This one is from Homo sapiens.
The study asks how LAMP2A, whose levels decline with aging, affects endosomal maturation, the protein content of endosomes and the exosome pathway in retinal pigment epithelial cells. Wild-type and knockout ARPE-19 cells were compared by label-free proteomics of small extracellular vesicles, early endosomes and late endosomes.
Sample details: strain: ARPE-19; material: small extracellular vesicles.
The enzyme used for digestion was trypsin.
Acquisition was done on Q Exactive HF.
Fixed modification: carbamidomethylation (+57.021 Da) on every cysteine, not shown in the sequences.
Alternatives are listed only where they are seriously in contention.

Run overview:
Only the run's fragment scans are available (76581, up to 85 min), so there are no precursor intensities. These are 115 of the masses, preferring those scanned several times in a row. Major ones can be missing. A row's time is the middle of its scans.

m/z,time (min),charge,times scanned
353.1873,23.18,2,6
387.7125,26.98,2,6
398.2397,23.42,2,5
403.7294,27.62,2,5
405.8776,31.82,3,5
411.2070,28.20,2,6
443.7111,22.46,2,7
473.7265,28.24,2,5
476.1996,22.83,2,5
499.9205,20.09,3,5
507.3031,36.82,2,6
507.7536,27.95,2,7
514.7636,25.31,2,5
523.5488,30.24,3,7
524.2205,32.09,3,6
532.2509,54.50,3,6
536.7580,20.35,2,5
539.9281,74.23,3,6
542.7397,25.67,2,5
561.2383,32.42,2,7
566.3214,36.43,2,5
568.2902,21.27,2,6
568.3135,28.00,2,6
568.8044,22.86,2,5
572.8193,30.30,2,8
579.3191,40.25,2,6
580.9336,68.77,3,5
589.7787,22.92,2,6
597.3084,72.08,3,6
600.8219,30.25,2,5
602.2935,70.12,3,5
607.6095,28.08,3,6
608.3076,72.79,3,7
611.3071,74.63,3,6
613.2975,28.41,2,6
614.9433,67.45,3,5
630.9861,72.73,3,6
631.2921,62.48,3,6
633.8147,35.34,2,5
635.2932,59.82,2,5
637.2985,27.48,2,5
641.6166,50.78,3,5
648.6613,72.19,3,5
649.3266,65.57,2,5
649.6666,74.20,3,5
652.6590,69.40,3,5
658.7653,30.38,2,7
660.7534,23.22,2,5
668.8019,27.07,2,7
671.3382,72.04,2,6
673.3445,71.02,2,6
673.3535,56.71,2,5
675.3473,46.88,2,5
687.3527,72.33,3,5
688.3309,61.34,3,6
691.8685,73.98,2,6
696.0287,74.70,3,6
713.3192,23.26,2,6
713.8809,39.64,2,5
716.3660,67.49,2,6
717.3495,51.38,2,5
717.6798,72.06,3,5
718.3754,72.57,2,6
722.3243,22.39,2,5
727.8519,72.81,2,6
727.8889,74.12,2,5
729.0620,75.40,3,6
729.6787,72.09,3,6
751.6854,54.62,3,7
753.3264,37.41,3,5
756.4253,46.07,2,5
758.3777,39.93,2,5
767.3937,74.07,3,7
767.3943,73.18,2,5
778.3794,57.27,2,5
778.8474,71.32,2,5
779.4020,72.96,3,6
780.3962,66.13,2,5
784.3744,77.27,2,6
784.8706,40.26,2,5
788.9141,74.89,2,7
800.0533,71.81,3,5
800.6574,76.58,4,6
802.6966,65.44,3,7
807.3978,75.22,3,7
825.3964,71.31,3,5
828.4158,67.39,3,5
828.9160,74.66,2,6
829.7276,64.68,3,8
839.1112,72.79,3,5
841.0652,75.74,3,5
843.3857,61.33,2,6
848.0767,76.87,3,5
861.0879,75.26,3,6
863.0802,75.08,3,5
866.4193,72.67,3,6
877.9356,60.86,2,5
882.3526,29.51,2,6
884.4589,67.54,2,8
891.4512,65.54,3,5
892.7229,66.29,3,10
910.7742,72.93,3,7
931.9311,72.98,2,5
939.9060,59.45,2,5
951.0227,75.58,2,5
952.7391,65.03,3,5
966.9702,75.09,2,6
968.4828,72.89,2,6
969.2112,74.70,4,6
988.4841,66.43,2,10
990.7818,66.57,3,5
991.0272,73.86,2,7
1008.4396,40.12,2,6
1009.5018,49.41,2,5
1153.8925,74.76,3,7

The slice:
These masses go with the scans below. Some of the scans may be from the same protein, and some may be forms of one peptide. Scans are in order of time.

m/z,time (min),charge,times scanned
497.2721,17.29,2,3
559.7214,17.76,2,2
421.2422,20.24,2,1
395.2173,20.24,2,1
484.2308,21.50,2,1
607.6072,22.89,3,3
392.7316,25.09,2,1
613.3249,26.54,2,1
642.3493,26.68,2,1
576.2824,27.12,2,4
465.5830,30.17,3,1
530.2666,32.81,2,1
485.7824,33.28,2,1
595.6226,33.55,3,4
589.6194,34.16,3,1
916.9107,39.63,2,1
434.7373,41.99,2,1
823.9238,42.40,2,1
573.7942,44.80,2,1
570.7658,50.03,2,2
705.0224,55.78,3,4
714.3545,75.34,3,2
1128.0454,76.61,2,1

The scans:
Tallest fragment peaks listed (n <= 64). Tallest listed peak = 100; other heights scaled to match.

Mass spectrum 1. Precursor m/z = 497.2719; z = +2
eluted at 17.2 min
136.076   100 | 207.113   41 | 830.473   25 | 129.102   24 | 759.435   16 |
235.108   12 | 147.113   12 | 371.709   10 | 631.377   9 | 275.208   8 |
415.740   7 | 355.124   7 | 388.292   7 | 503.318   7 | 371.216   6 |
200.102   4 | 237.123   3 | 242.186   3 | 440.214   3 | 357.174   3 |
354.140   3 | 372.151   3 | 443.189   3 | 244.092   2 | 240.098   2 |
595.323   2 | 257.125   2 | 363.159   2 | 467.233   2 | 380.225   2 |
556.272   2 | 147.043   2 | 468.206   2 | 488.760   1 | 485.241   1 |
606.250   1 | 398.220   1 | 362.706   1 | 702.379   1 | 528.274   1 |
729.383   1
Annotation: 136.076: immonium Y, 207.113: a2+, 830.473: y7+, 129.102: y1-H2O+, 759.435: y6+, 235.108: b2+, 147.113: y1+, 371.709: y6-NH3++, 631.377: y5+, 275.208: y2+, 415.740: y7++, 388.292: y3+, 503.318: y4+, 371.216: y6-H2O++, 200.102: AQ internal, 242.186: LK internal, 357.174: QDL internal, 372.151: QQD internal, 443.189: AQQD internal, 244.092: QD internal, 257.125: QQ internal, 380.225: y6++, 488.760: precursor-NH3++, 606.250: b5+
Sequence: YAQQDLKK
Probability: 99%
Lower-ranked matches: none
Protein: Tetraspanin-4 (TSPAN4, O14817)

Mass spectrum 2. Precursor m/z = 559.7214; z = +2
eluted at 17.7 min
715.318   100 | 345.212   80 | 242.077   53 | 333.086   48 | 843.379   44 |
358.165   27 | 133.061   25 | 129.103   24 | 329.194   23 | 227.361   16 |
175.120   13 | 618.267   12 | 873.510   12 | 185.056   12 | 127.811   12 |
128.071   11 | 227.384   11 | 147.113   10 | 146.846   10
Annotation: 715.318: y6+, 333.086: b3+, 843.379: y8+, 358.165: y6++, 329.194: y3+, 175.120: y1+, 618.267: y5+
Sequence: DCGAPCEPGR
Probability: 99%
Lower-ranked matches: none
Protein: Frizzled-7 (FZD7, O75084)

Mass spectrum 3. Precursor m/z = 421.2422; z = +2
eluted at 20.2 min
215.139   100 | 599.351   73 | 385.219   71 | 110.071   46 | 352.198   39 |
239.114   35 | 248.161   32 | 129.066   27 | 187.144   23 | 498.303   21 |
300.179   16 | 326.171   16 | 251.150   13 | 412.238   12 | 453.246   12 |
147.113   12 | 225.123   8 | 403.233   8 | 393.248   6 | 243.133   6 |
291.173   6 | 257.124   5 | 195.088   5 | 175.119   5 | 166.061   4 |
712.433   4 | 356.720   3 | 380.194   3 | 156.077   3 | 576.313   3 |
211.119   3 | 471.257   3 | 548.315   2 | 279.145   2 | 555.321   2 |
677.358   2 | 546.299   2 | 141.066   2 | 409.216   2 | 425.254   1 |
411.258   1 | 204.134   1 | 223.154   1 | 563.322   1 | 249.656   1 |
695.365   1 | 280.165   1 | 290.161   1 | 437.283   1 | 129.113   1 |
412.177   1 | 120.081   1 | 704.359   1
Annotation: 215.139: a2+, 599.351: y5+, 385.219: y3+, 110.071: immonium H, 352.198: TIH internal, 239.114: HT internal, 248.161: y2+, 498.303: y4+, 300.179: y5++, 326.171: b3-H2O+, 251.150: IH internal, 412.238: precursor-H2O++, 453.246: TIHT internal, 147.113: y1+, 225.123: b2-H2O+, 243.133: b2+, 291.173: y5-H2O++, 712.433: y6+, 356.720: y6++, 576.313: b5-H2O+, 211.119: HT-CO internal, 677.358: b6-H2O+, 223.154: IH-CO internal, 249.656: y4++
Sequence: EITIHTK
Probability: 99%
Lower-ranked matches: none
Protein: Podocalyxin (PODXL, O00592)

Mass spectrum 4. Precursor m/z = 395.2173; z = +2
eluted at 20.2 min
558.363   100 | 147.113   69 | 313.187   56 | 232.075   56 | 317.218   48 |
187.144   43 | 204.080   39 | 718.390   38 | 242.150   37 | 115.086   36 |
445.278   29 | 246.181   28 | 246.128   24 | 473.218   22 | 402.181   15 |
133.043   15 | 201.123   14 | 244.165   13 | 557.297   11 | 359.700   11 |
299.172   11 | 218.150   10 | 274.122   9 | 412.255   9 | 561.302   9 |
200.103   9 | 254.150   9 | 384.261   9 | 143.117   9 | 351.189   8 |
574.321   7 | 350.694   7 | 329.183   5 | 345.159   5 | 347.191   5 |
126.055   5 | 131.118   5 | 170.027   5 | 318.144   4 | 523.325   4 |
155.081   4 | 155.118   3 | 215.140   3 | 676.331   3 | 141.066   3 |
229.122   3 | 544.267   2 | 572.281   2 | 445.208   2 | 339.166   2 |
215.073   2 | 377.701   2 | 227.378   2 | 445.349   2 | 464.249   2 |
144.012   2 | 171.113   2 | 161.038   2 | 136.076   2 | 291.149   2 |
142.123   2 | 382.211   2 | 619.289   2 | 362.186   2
Annotation: 558.363: y5+, 147.113: y1+, 313.187: LQA internal, 232.075: b2+, 317.218: y3+, 204.080: a2+, 718.390: y6+, 242.150: LQ internal, 445.278: y4+, 246.181: y2+, 246.128: CL-CO internal, 473.218: b4+, 402.181: CLQ internal, 133.043: immonium C(cam), 359.700: y6++, 299.172: QAV internal, 274.122: CL internal, 412.255: LQAV internal, 200.103: QA internal, 143.117: AV-CO internal, 351.189: y6-NH3++, 345.159: b3+, 171.113: AV internal
Sequence: ACLQAVK
Probability: 99%
Lower-ranked matches: none
Protein: Tetraspanin-4 (TSPAN4, O14817)

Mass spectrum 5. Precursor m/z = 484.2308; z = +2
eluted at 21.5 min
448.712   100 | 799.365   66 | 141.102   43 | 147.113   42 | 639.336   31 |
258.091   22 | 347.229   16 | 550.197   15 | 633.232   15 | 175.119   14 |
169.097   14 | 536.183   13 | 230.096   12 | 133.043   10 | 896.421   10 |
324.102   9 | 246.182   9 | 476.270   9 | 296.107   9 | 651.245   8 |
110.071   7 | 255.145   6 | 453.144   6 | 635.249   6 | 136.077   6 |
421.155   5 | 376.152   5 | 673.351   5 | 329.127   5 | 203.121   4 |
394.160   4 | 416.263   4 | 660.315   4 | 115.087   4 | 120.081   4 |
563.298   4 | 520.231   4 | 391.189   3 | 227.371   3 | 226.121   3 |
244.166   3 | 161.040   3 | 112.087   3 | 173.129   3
Annotation: 448.712: y7++, 799.365: y6+, 141.102: a2+, 147.113: y1+, 639.336: y5+, 258.091: PC internal, 347.229: y3+, 550.197: PCYE internal, 169.097: b2+, 230.096: PC-CO internal, 133.043: immonium C(cam), 896.421: y7+, 324.102: CY internal, 246.182: y2+, 476.270: y4+, 296.107: CY-CO internal, 651.245: PCYET internal, 453.144: CYE internal, 136.077: immonium Y, 421.155: PCY internal, 376.152: YET-H2O internal, 329.127: b3+, 394.160: YET internal
Sequence: APCYETVK
Probability: 99%
Lower-ranked matches: none
Protein: Tetraspanin-4 (TSPAN4, O14817)

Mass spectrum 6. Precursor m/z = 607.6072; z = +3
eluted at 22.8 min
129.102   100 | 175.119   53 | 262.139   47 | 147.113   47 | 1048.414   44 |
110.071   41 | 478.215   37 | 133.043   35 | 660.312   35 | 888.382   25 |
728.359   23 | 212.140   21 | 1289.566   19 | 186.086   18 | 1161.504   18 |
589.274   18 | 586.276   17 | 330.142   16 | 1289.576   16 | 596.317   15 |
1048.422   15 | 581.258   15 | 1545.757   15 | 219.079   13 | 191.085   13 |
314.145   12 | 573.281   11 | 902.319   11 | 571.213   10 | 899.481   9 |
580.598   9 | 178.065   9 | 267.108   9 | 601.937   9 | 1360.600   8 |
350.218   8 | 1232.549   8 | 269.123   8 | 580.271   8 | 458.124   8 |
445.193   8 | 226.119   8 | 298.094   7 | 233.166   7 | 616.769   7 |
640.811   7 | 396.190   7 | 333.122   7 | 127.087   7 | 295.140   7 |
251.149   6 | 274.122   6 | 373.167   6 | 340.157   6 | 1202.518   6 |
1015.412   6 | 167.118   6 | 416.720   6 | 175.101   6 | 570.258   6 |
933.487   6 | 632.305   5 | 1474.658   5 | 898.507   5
Annotation: no assignments
Sequence: no reliable match

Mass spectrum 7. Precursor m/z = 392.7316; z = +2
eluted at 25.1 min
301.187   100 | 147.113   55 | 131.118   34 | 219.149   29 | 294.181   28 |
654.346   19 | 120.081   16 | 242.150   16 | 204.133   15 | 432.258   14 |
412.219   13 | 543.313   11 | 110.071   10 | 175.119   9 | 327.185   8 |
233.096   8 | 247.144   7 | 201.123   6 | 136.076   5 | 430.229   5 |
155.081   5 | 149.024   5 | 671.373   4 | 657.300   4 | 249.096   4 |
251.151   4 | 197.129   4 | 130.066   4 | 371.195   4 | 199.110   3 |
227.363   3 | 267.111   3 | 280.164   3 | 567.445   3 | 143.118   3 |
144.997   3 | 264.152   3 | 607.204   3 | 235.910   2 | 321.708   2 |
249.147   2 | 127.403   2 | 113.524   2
Annotation: 301.187: y3+, 147.113: y1+, 654.346: y6-NH3+, 242.150: b2+, 204.133: y2+, 543.313: y5+, 327.185: y6-H2O++, 155.081: PG internal, 671.373: y6+, 371.195: b3+
Sequence: LQELPGK
Probability: 98%
Lower-ranked matches: none
Protein: ATP-dependent DNA helicase PIF1 (PIF1, Q9H611)

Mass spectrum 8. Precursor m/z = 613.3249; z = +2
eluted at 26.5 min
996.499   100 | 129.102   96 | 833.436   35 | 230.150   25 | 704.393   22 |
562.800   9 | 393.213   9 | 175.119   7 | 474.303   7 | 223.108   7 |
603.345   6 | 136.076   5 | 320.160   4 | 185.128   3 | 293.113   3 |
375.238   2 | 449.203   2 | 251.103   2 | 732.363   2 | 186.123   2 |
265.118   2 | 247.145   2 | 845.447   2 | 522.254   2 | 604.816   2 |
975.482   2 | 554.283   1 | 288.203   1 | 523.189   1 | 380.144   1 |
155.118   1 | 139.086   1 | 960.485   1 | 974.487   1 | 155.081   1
Annotation: 996.499: y8+, 833.436: y7+, 230.150: b2+, 704.393: y6+, 562.800: y9++, 393.213: b3+, 175.119: y1+, 474.303: y4+, 603.345: y5+, 136.076: immonium Y, 293.113: YE internal, 375.238: y3+, 265.118: YE-CO internal, 522.254: b4+, 604.816: precursor-NH3++, 554.283: y9-NH3++, 288.203: y2+
Sequence: TKYETEVSLR
Probability: 99%
Lower-ranked matches: none

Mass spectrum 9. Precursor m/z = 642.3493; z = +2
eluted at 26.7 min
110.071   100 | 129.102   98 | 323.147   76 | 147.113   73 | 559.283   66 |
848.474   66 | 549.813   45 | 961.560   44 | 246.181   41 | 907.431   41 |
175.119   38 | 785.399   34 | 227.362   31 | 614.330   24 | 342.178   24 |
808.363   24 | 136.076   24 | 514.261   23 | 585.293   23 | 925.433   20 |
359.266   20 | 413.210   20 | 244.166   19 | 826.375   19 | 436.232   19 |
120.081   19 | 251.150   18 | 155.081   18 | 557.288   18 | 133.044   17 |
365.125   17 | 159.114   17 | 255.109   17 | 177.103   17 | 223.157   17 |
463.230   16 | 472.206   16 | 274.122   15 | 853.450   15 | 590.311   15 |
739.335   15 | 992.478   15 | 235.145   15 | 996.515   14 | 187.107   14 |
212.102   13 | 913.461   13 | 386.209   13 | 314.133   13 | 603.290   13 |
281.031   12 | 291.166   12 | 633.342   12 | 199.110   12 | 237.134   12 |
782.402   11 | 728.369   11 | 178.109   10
Annotation: 110.071: immonium H, 129.102: y1-H2O+, 323.147: b3+, 147.113: y1+, 848.474: y8+, 549.813: y10++, 961.560: y9+, 246.181: y2+, 907.431: b9-H2O+, 808.363: b8-H2O+, 925.433: b9+, 359.266: y3+, 826.375: b8+, 436.232: b4+, 251.150: HI internal, 159.114: SV-CO internal, 223.157: HI-CO internal, 739.335: b7+, 187.107: SV internal, 633.342: precursor-H2O++
Sequence: NAHISDTSVIVK
Probability: 99%
Lower-ranked matches: none

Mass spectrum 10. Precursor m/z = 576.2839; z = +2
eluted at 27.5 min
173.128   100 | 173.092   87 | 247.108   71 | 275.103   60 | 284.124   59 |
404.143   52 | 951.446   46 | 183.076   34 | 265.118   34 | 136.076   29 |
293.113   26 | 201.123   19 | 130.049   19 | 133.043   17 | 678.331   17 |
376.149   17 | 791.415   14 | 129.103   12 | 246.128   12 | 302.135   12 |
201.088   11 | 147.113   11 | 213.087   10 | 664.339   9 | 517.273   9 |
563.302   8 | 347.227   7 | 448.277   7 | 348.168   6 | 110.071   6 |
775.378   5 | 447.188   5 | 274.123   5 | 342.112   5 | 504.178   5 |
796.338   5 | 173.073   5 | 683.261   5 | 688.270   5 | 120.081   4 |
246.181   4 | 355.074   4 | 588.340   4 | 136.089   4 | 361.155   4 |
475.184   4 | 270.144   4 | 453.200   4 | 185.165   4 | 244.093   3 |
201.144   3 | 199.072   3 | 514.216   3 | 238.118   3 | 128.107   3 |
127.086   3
Annotation: 173.128: a2+, 951.446: y8+, 201.123: b2+, 133.043: immonium C(cam), 678.331: y6+, 791.415: y7+, 129.103: y1-H2O+, 147.113: y1+, 563.302: y5+, 347.227: y3+, 448.277: y4+, 504.178: CLDD internal, 246.181: y2+, 361.155: b3+
Sequence: TVCLDDTTVK
Probability: 99%
Lower-ranked matches: none
Protein: Ras-related protein Rab-5C (RAB5C, P51148) (or a close relative)

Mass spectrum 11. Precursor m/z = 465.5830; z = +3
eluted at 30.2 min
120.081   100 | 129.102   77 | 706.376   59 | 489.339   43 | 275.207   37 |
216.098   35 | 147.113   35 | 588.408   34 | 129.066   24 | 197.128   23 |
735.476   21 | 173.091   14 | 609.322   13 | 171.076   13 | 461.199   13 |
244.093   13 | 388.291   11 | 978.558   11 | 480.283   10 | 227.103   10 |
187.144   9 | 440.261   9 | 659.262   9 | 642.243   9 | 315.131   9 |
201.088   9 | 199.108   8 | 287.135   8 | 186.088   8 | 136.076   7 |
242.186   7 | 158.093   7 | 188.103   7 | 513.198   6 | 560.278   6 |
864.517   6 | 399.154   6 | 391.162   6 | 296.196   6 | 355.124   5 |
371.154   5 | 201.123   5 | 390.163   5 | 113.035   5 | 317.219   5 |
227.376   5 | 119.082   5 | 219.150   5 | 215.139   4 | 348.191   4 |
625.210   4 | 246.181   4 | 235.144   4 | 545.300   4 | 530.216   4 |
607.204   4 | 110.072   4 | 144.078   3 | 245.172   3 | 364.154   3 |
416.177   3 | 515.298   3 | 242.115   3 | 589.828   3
Annotation: no assignments
Sequence: unidentified

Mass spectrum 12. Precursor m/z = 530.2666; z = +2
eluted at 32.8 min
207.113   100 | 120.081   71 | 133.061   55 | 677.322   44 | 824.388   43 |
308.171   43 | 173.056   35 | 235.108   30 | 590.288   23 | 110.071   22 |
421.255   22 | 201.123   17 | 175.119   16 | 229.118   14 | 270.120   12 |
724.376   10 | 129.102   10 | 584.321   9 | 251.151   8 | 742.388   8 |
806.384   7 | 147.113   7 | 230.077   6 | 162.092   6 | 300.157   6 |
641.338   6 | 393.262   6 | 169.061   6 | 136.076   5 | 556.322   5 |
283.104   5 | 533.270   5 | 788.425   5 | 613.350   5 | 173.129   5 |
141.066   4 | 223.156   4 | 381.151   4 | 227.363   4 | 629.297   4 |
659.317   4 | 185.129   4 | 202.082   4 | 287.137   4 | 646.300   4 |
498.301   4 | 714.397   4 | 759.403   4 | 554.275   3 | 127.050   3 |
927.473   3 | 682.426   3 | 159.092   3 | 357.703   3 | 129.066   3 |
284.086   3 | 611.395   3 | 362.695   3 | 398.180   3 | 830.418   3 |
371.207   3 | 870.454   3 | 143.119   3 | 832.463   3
Annotation: 133.061: y1+, 308.171: b3+, 173.056: y2-NH3+, 110.071: immonium H, 421.255: b4+, 724.376: b7-H2O+, 584.321: b5+, 742.388: b7+, 641.338: b6+, 393.262: a4+, 136.076: immonium Y, 556.322: a5+, 613.350: a6+, 287.137: GTQ internal, 714.397: a7+, 927.473: b9+, 362.695: b7-H2O++, 870.454: b8+, 143.119: a2+
Sequence: GLHLYGTQGN
Probability: 99%
Lower-ranked matches: none
Protein: Tetraspanin-4 (TSPAN4, O14817)

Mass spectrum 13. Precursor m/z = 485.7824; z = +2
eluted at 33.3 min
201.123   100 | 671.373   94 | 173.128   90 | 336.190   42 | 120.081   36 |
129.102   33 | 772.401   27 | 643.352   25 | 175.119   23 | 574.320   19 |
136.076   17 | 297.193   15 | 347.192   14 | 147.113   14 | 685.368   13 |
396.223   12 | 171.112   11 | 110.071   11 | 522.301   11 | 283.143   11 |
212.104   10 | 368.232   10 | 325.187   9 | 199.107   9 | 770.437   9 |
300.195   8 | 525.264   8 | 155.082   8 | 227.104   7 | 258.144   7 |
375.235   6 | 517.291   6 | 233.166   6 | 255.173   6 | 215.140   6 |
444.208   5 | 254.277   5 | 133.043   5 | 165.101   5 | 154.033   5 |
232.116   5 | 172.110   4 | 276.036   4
Annotation: 201.123: b2+, 671.373: y7+, 173.128: a2+, 336.190: y7++, 129.102: y1-H2O+, 574.320: y6+, 347.192: y3+, 147.113: y1+, 396.223: PGGIA internal, 171.112: GI internal, 212.104: PGG internal, 325.187: PGGI internal, 770.437: y8+, 300.195: b3+, 525.264: PGGIAE internal, 155.082: PG internal, 258.144: y2-H2O+
Sequence: SLVPGGIAEK
Probability: 99%
Lower-ranked matches: none
Protein: Multiple PDZ domain protein (MPDZ, O75970)

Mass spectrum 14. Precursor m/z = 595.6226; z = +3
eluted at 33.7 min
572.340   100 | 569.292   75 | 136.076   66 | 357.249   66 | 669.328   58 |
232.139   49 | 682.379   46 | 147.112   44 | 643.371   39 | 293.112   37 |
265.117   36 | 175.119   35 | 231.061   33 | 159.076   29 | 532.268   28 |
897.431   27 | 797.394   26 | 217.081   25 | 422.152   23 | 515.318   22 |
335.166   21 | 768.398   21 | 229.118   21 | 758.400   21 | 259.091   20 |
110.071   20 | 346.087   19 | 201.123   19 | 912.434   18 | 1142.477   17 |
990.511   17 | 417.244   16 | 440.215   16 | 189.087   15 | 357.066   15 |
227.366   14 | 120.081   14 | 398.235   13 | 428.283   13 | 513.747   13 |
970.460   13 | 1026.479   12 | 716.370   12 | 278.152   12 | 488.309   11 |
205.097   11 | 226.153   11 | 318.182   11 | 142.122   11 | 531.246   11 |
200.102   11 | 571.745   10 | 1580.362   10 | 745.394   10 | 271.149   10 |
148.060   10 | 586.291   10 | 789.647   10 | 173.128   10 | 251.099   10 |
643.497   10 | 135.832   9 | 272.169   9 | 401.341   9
Annotation: 572.340: y6+, 569.292: b5+, 357.249: y3+, 682.379: b6+, 147.112: y1+, 643.371: y7+, 797.394: b7+, 515.318: y5+, 758.400: y8+, 346.087: DDD internal, 912.434: b8+, 1142.477: b10+, 428.283: y4+, 970.460: y10-H2O+, 226.153: b2+, 571.745: b10++
Sequence: KPEDVLDDDDAGSAPLK
Probability: 99%
Lower-ranked matches: none
Protein: Basigin (BSG, P35613)

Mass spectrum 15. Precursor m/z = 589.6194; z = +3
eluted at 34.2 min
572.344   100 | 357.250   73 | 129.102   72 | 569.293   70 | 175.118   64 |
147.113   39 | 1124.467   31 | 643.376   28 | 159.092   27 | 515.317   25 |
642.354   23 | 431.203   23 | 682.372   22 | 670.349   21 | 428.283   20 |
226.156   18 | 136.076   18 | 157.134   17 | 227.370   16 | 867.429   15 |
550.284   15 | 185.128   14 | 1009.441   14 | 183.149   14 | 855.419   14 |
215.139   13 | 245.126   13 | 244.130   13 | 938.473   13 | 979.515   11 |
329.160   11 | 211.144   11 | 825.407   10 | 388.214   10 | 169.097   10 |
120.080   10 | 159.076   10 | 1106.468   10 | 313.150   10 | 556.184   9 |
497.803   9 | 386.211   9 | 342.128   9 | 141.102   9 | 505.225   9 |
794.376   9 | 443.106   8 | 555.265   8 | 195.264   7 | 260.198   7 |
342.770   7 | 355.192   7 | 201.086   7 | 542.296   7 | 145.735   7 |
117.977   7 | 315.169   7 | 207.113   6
Compared with scan 14, this peptide measures about 18.01 Da lighter. The peaks in common include that scan's b5+, b6+, y1+, y3+, y4+, y5+, y6+ and y7+. Shifted by that mass: that scan's b10+ to 1124.467.
Annotation: 572.344: y6+, 357.250: y3+, 129.102: y1-H2O+, 569.293: b5+, 147.113: y1+, 1124.467: b10+, 643.376: y7+, 515.317: y5+, 682.372: b6+, 428.283: y4+, 226.156: b2+, 1009.441: b9+, 183.149: PL-CO internal, 855.419: y9+, 211.144: PL internal, 169.097: b3-H2O++, 159.076: SA internal, 1106.468: b10-H2O+, 313.150: GSAP internal, 342.128: PED internal, 505.225: b9++, 443.106: DDD[Dehydrated]D internal, 260.198: y2+, 355.192: b3+
Sequence: KPEDVLDDD[Dehydrated]DAGSAPLK
Probability: 65%
Lower-ranked matches: KPEDVLD[Dehydrated]DDDAGSAPLK - 10%; KPEDVLDD[Dehydrated]DDAGSAPLK - 10%; anything else - 15%
Protein: Basigin (BSG, P35613)

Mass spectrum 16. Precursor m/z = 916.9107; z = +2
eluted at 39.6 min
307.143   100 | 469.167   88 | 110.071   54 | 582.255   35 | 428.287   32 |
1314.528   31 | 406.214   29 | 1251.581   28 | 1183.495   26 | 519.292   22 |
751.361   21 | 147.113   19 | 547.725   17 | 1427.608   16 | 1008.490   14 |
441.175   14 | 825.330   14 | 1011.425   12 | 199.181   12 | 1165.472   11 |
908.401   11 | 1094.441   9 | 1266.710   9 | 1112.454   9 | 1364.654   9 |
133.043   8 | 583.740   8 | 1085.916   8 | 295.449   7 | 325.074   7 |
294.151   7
Annotation: 307.143: y2+, 469.167: b4+, 110.071: immonium H, 582.255: b5+, 1314.528: b12+, 406.214: y3+, 1251.581: y11+, 1183.495: b11+, 519.292: y4+, 751.361: y13++, 147.113: y1+, 547.725: b10-H2O++, 1427.608: b13+, 1008.490: y9+, 441.175: a4+, 825.330: b7+, 1165.472: b11-H2O+, 908.401: precursor-NH3++, 1094.441: b10-H2O+, 1112.454: b10+, 1364.654: y12+, 133.043: immonium C(cam), 583.740: b11-NH3++
Sequence: [Formyl]-SSEHINEGETAMLVCK
Probability: 45%
Lower-ranked matches: S[Formyl]SEHINEGETAMLVCK - 20%; SS[Formyl]EHINEGETAMLVCK - 20%; anything else - 15%
Protein: Basigin (BSG, P35613)

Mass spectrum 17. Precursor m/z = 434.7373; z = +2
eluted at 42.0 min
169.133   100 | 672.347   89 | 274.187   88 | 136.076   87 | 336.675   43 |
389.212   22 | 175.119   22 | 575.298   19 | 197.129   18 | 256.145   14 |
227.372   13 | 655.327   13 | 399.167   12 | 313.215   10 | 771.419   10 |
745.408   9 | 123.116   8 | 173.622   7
Annotation: 169.133: a2+, 672.347: y5+, 274.187: y2+, 336.675: y5++, 389.212: y3+, 175.119: y1+, 575.298: y4+, 197.129: b2+, 655.327: y5-NH3+, 399.167: PWD internal, 771.419: y6+
Sequence: PVPWDVR
Probability: 99%
Lower-ranked matches: none
Protein: Transmembrane protein 132A (TMEM132A, Q24JP5)

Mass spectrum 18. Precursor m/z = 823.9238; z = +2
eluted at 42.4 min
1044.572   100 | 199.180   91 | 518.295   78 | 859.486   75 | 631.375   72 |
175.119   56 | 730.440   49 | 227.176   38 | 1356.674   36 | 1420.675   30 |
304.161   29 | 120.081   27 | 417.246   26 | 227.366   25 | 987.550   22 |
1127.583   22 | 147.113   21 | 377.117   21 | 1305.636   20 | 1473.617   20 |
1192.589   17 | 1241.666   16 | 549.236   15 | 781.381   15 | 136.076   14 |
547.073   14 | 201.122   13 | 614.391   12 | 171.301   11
Annotation: 1044.572: y9+, 199.180: a2+, 518.295: y4+, 859.486: y7+, 631.375: y5+, 175.119: y1+, 730.440: y6+, 227.176: b2+, 1356.674: y12-CH4SO+, 1420.675: y12+, 304.161: y2+, 417.246: y3+, 987.550: y8+, 1305.636: y11+
Sequence: IIDNM[Oxidation]GQEVITLER
Probability: 99%
Lower-ranked matches: none
Protein: Phospholipid scramblase 1 (PLSCR1, O15162)

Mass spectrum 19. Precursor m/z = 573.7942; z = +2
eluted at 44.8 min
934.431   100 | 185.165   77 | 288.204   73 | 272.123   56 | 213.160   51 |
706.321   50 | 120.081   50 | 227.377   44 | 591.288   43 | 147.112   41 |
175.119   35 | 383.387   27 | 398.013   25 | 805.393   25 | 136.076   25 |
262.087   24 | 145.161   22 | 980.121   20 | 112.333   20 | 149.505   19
Annotation: 934.431: y8+, 185.165: a2+, 288.204: y2+, 272.123: VDG internal, 213.160: b2+, 706.321: y6+, 591.288: y5+, 175.119: y1+, 805.393: y7+
Sequence: IVEVDGMDLR
Probability: 99%
Lower-ranked matches: none
Protein: Multiple PDZ domain protein (MPDZ, O75970)

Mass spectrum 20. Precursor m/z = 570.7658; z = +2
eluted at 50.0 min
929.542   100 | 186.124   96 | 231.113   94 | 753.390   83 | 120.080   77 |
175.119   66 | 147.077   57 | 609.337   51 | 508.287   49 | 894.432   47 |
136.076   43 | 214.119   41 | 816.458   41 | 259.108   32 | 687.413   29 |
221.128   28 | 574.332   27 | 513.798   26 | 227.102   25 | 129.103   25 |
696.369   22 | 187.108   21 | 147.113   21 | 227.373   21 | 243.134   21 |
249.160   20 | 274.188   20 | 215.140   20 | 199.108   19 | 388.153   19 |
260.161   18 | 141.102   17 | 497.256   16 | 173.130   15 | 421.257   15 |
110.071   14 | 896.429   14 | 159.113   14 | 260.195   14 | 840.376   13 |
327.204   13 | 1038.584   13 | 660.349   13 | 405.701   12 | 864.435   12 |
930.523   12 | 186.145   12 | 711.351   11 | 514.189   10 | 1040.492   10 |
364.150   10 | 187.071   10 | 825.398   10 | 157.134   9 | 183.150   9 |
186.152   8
Annotation: 231.113: a2+, 753.390: y7+, 120.080: immonium F, 175.119: y1+, 609.337: y5+, 508.287: y4+, 259.108: b2+, 696.369: y6+, 274.188: y2+, 388.153: b3+, 421.257: y3+, 514.189: b5-H2O+
Sequence: [Gln->pyro-Glu]-QFEGSTSFVR
Probability: 90%
Lower-ranked matches: none
Protein: Syntaxin-binding protein 6 (STXBP6, Q8NFX7)

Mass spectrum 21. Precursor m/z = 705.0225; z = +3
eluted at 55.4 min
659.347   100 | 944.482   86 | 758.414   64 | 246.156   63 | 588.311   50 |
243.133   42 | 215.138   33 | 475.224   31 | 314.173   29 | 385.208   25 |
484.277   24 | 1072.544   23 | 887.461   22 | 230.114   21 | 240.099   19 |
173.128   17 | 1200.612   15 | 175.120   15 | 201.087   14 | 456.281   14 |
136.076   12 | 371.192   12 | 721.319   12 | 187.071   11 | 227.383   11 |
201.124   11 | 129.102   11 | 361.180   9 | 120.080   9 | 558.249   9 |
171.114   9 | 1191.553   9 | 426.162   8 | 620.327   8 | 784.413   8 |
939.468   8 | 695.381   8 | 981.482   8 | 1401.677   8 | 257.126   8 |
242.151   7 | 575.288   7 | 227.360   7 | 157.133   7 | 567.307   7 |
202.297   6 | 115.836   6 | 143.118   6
Annotation: 659.347: y6+, 944.482: y9+, 758.414: y7+, 246.156: y2+, 588.311: y5+, 243.133: b2+, 215.138: a2+, 475.224: y4+, 314.173: b3+, 385.208: b4+, 484.277: b5+, 1072.544: y10+, 887.461: y8+, 230.114: TQ internal, 173.128: VT-CO internal, 1200.612: y11+, 175.120: y1+, 201.087: EA internal, 456.281: a5+, 371.192: y7-NH3++, 187.071: GE internal, 201.124: VT internal, 361.180: y3+, 171.114: AV internal, 784.413: b8+, 695.381: b7-H2O+, 257.126: QQ internal, 242.151: AAV internal, 567.307: b6-H2O+, 143.118: AV-CO internal
Sequence: LEAAVTQAEQQGEVALNDAR
Probability: 99%
Lower-ranked matches: none

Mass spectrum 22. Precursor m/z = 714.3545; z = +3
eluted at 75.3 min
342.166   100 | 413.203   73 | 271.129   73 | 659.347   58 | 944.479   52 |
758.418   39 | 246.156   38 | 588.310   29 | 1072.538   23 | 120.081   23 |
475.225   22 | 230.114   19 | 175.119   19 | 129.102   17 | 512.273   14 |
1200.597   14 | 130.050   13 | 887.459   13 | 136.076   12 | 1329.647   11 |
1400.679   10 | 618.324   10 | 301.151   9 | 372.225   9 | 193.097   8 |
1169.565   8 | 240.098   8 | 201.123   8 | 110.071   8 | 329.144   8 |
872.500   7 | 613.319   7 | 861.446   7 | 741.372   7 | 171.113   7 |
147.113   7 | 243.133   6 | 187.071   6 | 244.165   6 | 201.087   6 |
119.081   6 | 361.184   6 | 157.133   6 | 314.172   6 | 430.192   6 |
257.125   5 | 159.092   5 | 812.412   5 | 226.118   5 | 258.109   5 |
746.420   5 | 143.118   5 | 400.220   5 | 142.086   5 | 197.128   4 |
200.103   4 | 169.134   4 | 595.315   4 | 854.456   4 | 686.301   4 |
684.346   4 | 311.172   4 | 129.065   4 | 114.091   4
Relative to scan 21, this peptide measures about 28.00 Da heavier. Shared peaks include that scan's y4+, y5+, y6+, y7+, y8+, y9+, y10+ and y11+. Shifted by that mass: that scan's b2+ to 271.129, b3+ to 342.166, b4+ to 413.203, b5+ to 512.273, b8+ to 812.412.
Annotation: 342.166: b3+, 413.203: b4+, 271.129: b2+, 659.347: y6+, 944.479: y9+, 758.418: y7+, 246.156: y2+, 588.310: y5+, 1072.538: y10+, 475.225: y4+, 230.114: TQ internal, 175.119: y1+, 512.273: b5+, 1200.597: y11+, 887.459: y8+, 1329.647: y12+, 1400.679: y13+, 301.151: TQA internal, 240.098: EQ-H2O internal, 201.123: VT internal, 329.144: QAE internal, 613.319: b6+, 741.372: b7+, 171.113: AV internal, 243.133: a2+, 187.071: GE internal, 201.087: EA internal, 361.184: y3+, 314.172: a3+, 430.192: TQAE internal, 257.125: QQ internal, 812.412: b8+, 258.109: EQ internal, 143.118: AV-CO internal, 400.220: AVTQ internal, 142.086: b1+, 200.103: QA internal, 595.315: b6-H2O+, 114.091: a1+
Sequence: [Formyl]-LEAAVTQAEQQGEVALNDAR
Probability: 90%
Lower-ranked matches: none

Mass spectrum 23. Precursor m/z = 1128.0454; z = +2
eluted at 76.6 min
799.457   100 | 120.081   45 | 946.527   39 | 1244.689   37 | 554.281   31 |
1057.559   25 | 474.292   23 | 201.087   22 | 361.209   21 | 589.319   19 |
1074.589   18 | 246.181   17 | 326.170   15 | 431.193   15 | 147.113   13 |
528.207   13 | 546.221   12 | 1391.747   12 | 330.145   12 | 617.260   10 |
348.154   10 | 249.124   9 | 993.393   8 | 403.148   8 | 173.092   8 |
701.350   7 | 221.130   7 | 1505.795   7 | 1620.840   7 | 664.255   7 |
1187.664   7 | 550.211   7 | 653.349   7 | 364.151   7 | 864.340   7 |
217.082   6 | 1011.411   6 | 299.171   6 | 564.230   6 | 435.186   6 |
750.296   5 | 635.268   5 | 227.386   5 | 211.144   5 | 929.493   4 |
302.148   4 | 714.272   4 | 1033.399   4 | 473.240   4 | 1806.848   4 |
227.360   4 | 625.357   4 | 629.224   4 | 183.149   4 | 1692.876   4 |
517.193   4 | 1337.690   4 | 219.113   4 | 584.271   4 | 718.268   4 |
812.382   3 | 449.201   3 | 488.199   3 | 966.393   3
Annotation: 799.457: y7+, 120.081: immonium F, 946.527: y8+, 1244.689: y11+, 554.281: PLDLD internal, 1057.559: y9-NH3+, 474.292: y4+, 201.087: b2+, 361.209: y3+, 589.319: y5+, 1074.589: y9+, 246.181: y2+, 326.170: PLD internal, 431.193: b4-H2O+, 147.113: y1+, 546.221: b5-H2O+, 1391.747: y12+, 330.145: b3-H2O+, 617.260: b6-H2O+, 348.154: b3+, 249.124: FT internal, 993.393: b9-H2O+, 403.148: TDAD internal, 173.092: a2+, 221.130: FT-CO internal, 1505.795: y13+, 1620.840: y14+, 1187.664: y10+, 653.349: PLDLDV internal, 364.151: FTD internal, 864.340: b8+, 217.082: TD internal, 1011.411: b9+, 299.171: GIQ internal, 564.230: b5+, 435.186: AFTD internal, 750.296: b7+, 635.268: b6+, 211.144: PL internal, 929.493: y8-NH3+, 473.240: FPLD internal, 183.149: PL-CO internal, 219.113: AF internal, 449.201: b4+
Sequence: EAFTDADNFGIQFPLDLDVK
Probability: 99%
Lower-ranked matches: none
Protein: Phospholipid scramblase 1 (PLSCR1, O15162)

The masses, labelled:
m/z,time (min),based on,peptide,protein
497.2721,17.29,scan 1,YAQQDLKK,TSPAN4
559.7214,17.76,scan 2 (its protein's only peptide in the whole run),DCGAPCEPGR,FZD7 (rests on one peptide)
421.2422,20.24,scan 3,EITIHTK,PODXL
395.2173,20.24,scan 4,ACLQAVK,TSPAN4
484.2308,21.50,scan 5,APCYETVK,TSPAN4
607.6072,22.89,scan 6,unassigned,-
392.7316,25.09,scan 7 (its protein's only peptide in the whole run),LQELPGK,PIF1 (rests on one peptide)
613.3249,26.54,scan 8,TKYETEVSLR,-
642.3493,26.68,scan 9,NAHISDTSVIVK,-
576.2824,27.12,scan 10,TVCLDDTTVK,RAB5C (or a close relative)
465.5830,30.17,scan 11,unassigned,-
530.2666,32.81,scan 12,GLHLYGTQGN,TSPAN4
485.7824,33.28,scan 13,SLVPGGIAEK,MPDZ
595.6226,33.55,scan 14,KPEDVLDDDDAGSAPLK,BSG
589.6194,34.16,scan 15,KPEDVLDDD[Dehydrated]DAGSAPLK (site uncertain),BSG
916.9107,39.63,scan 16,[Formyl]-SSEHINEGETAMLVCK (site uncertain),BSG
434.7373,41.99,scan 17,PVPWDVR,TMEM132A
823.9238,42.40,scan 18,IIDNM[Oxidation]GQEVITLER,PLSCR1
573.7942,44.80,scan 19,IVEVDGMDLR,MPDZ
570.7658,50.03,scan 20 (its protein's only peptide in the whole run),[Gln->pyro-Glu]-QFEGSTSFVR,STXBP6 (rests on one peptide)
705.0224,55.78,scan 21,LEAAVTQAEQQGEVALNDAR,-
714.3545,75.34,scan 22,[Formyl]-LEAAVTQAEQQGEVALNDAR,-
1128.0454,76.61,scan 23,EAFTDADNFGIQFPLDLDVK,PLSCR1

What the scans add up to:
- Scans 1, 4, 5 and 12: 4 peptides of Tetraspanin-4 (TSPAN4, O14817). These scans cover residues 4-10, 114-131 and 188-195 of its 238 residues.
- Scans 13 and 19: 2 peptides of Multiple PDZ domain protein (MPDZ, O75970). These scans cover residues 732-741 and 1208-1217 of its 2070 residues.
- Scans 14, 15 and 16: 2 peptides of Basigin (BSG, P35613). These scans cover residues 228-243 and 350-366 of its 385 residues.
- Scans 18 and 23: 2 peptides of Phospholipid scramblase 1 (PLSCR1, O15162). These scans cover residues 164-177 and 269-288 of its 318 residues.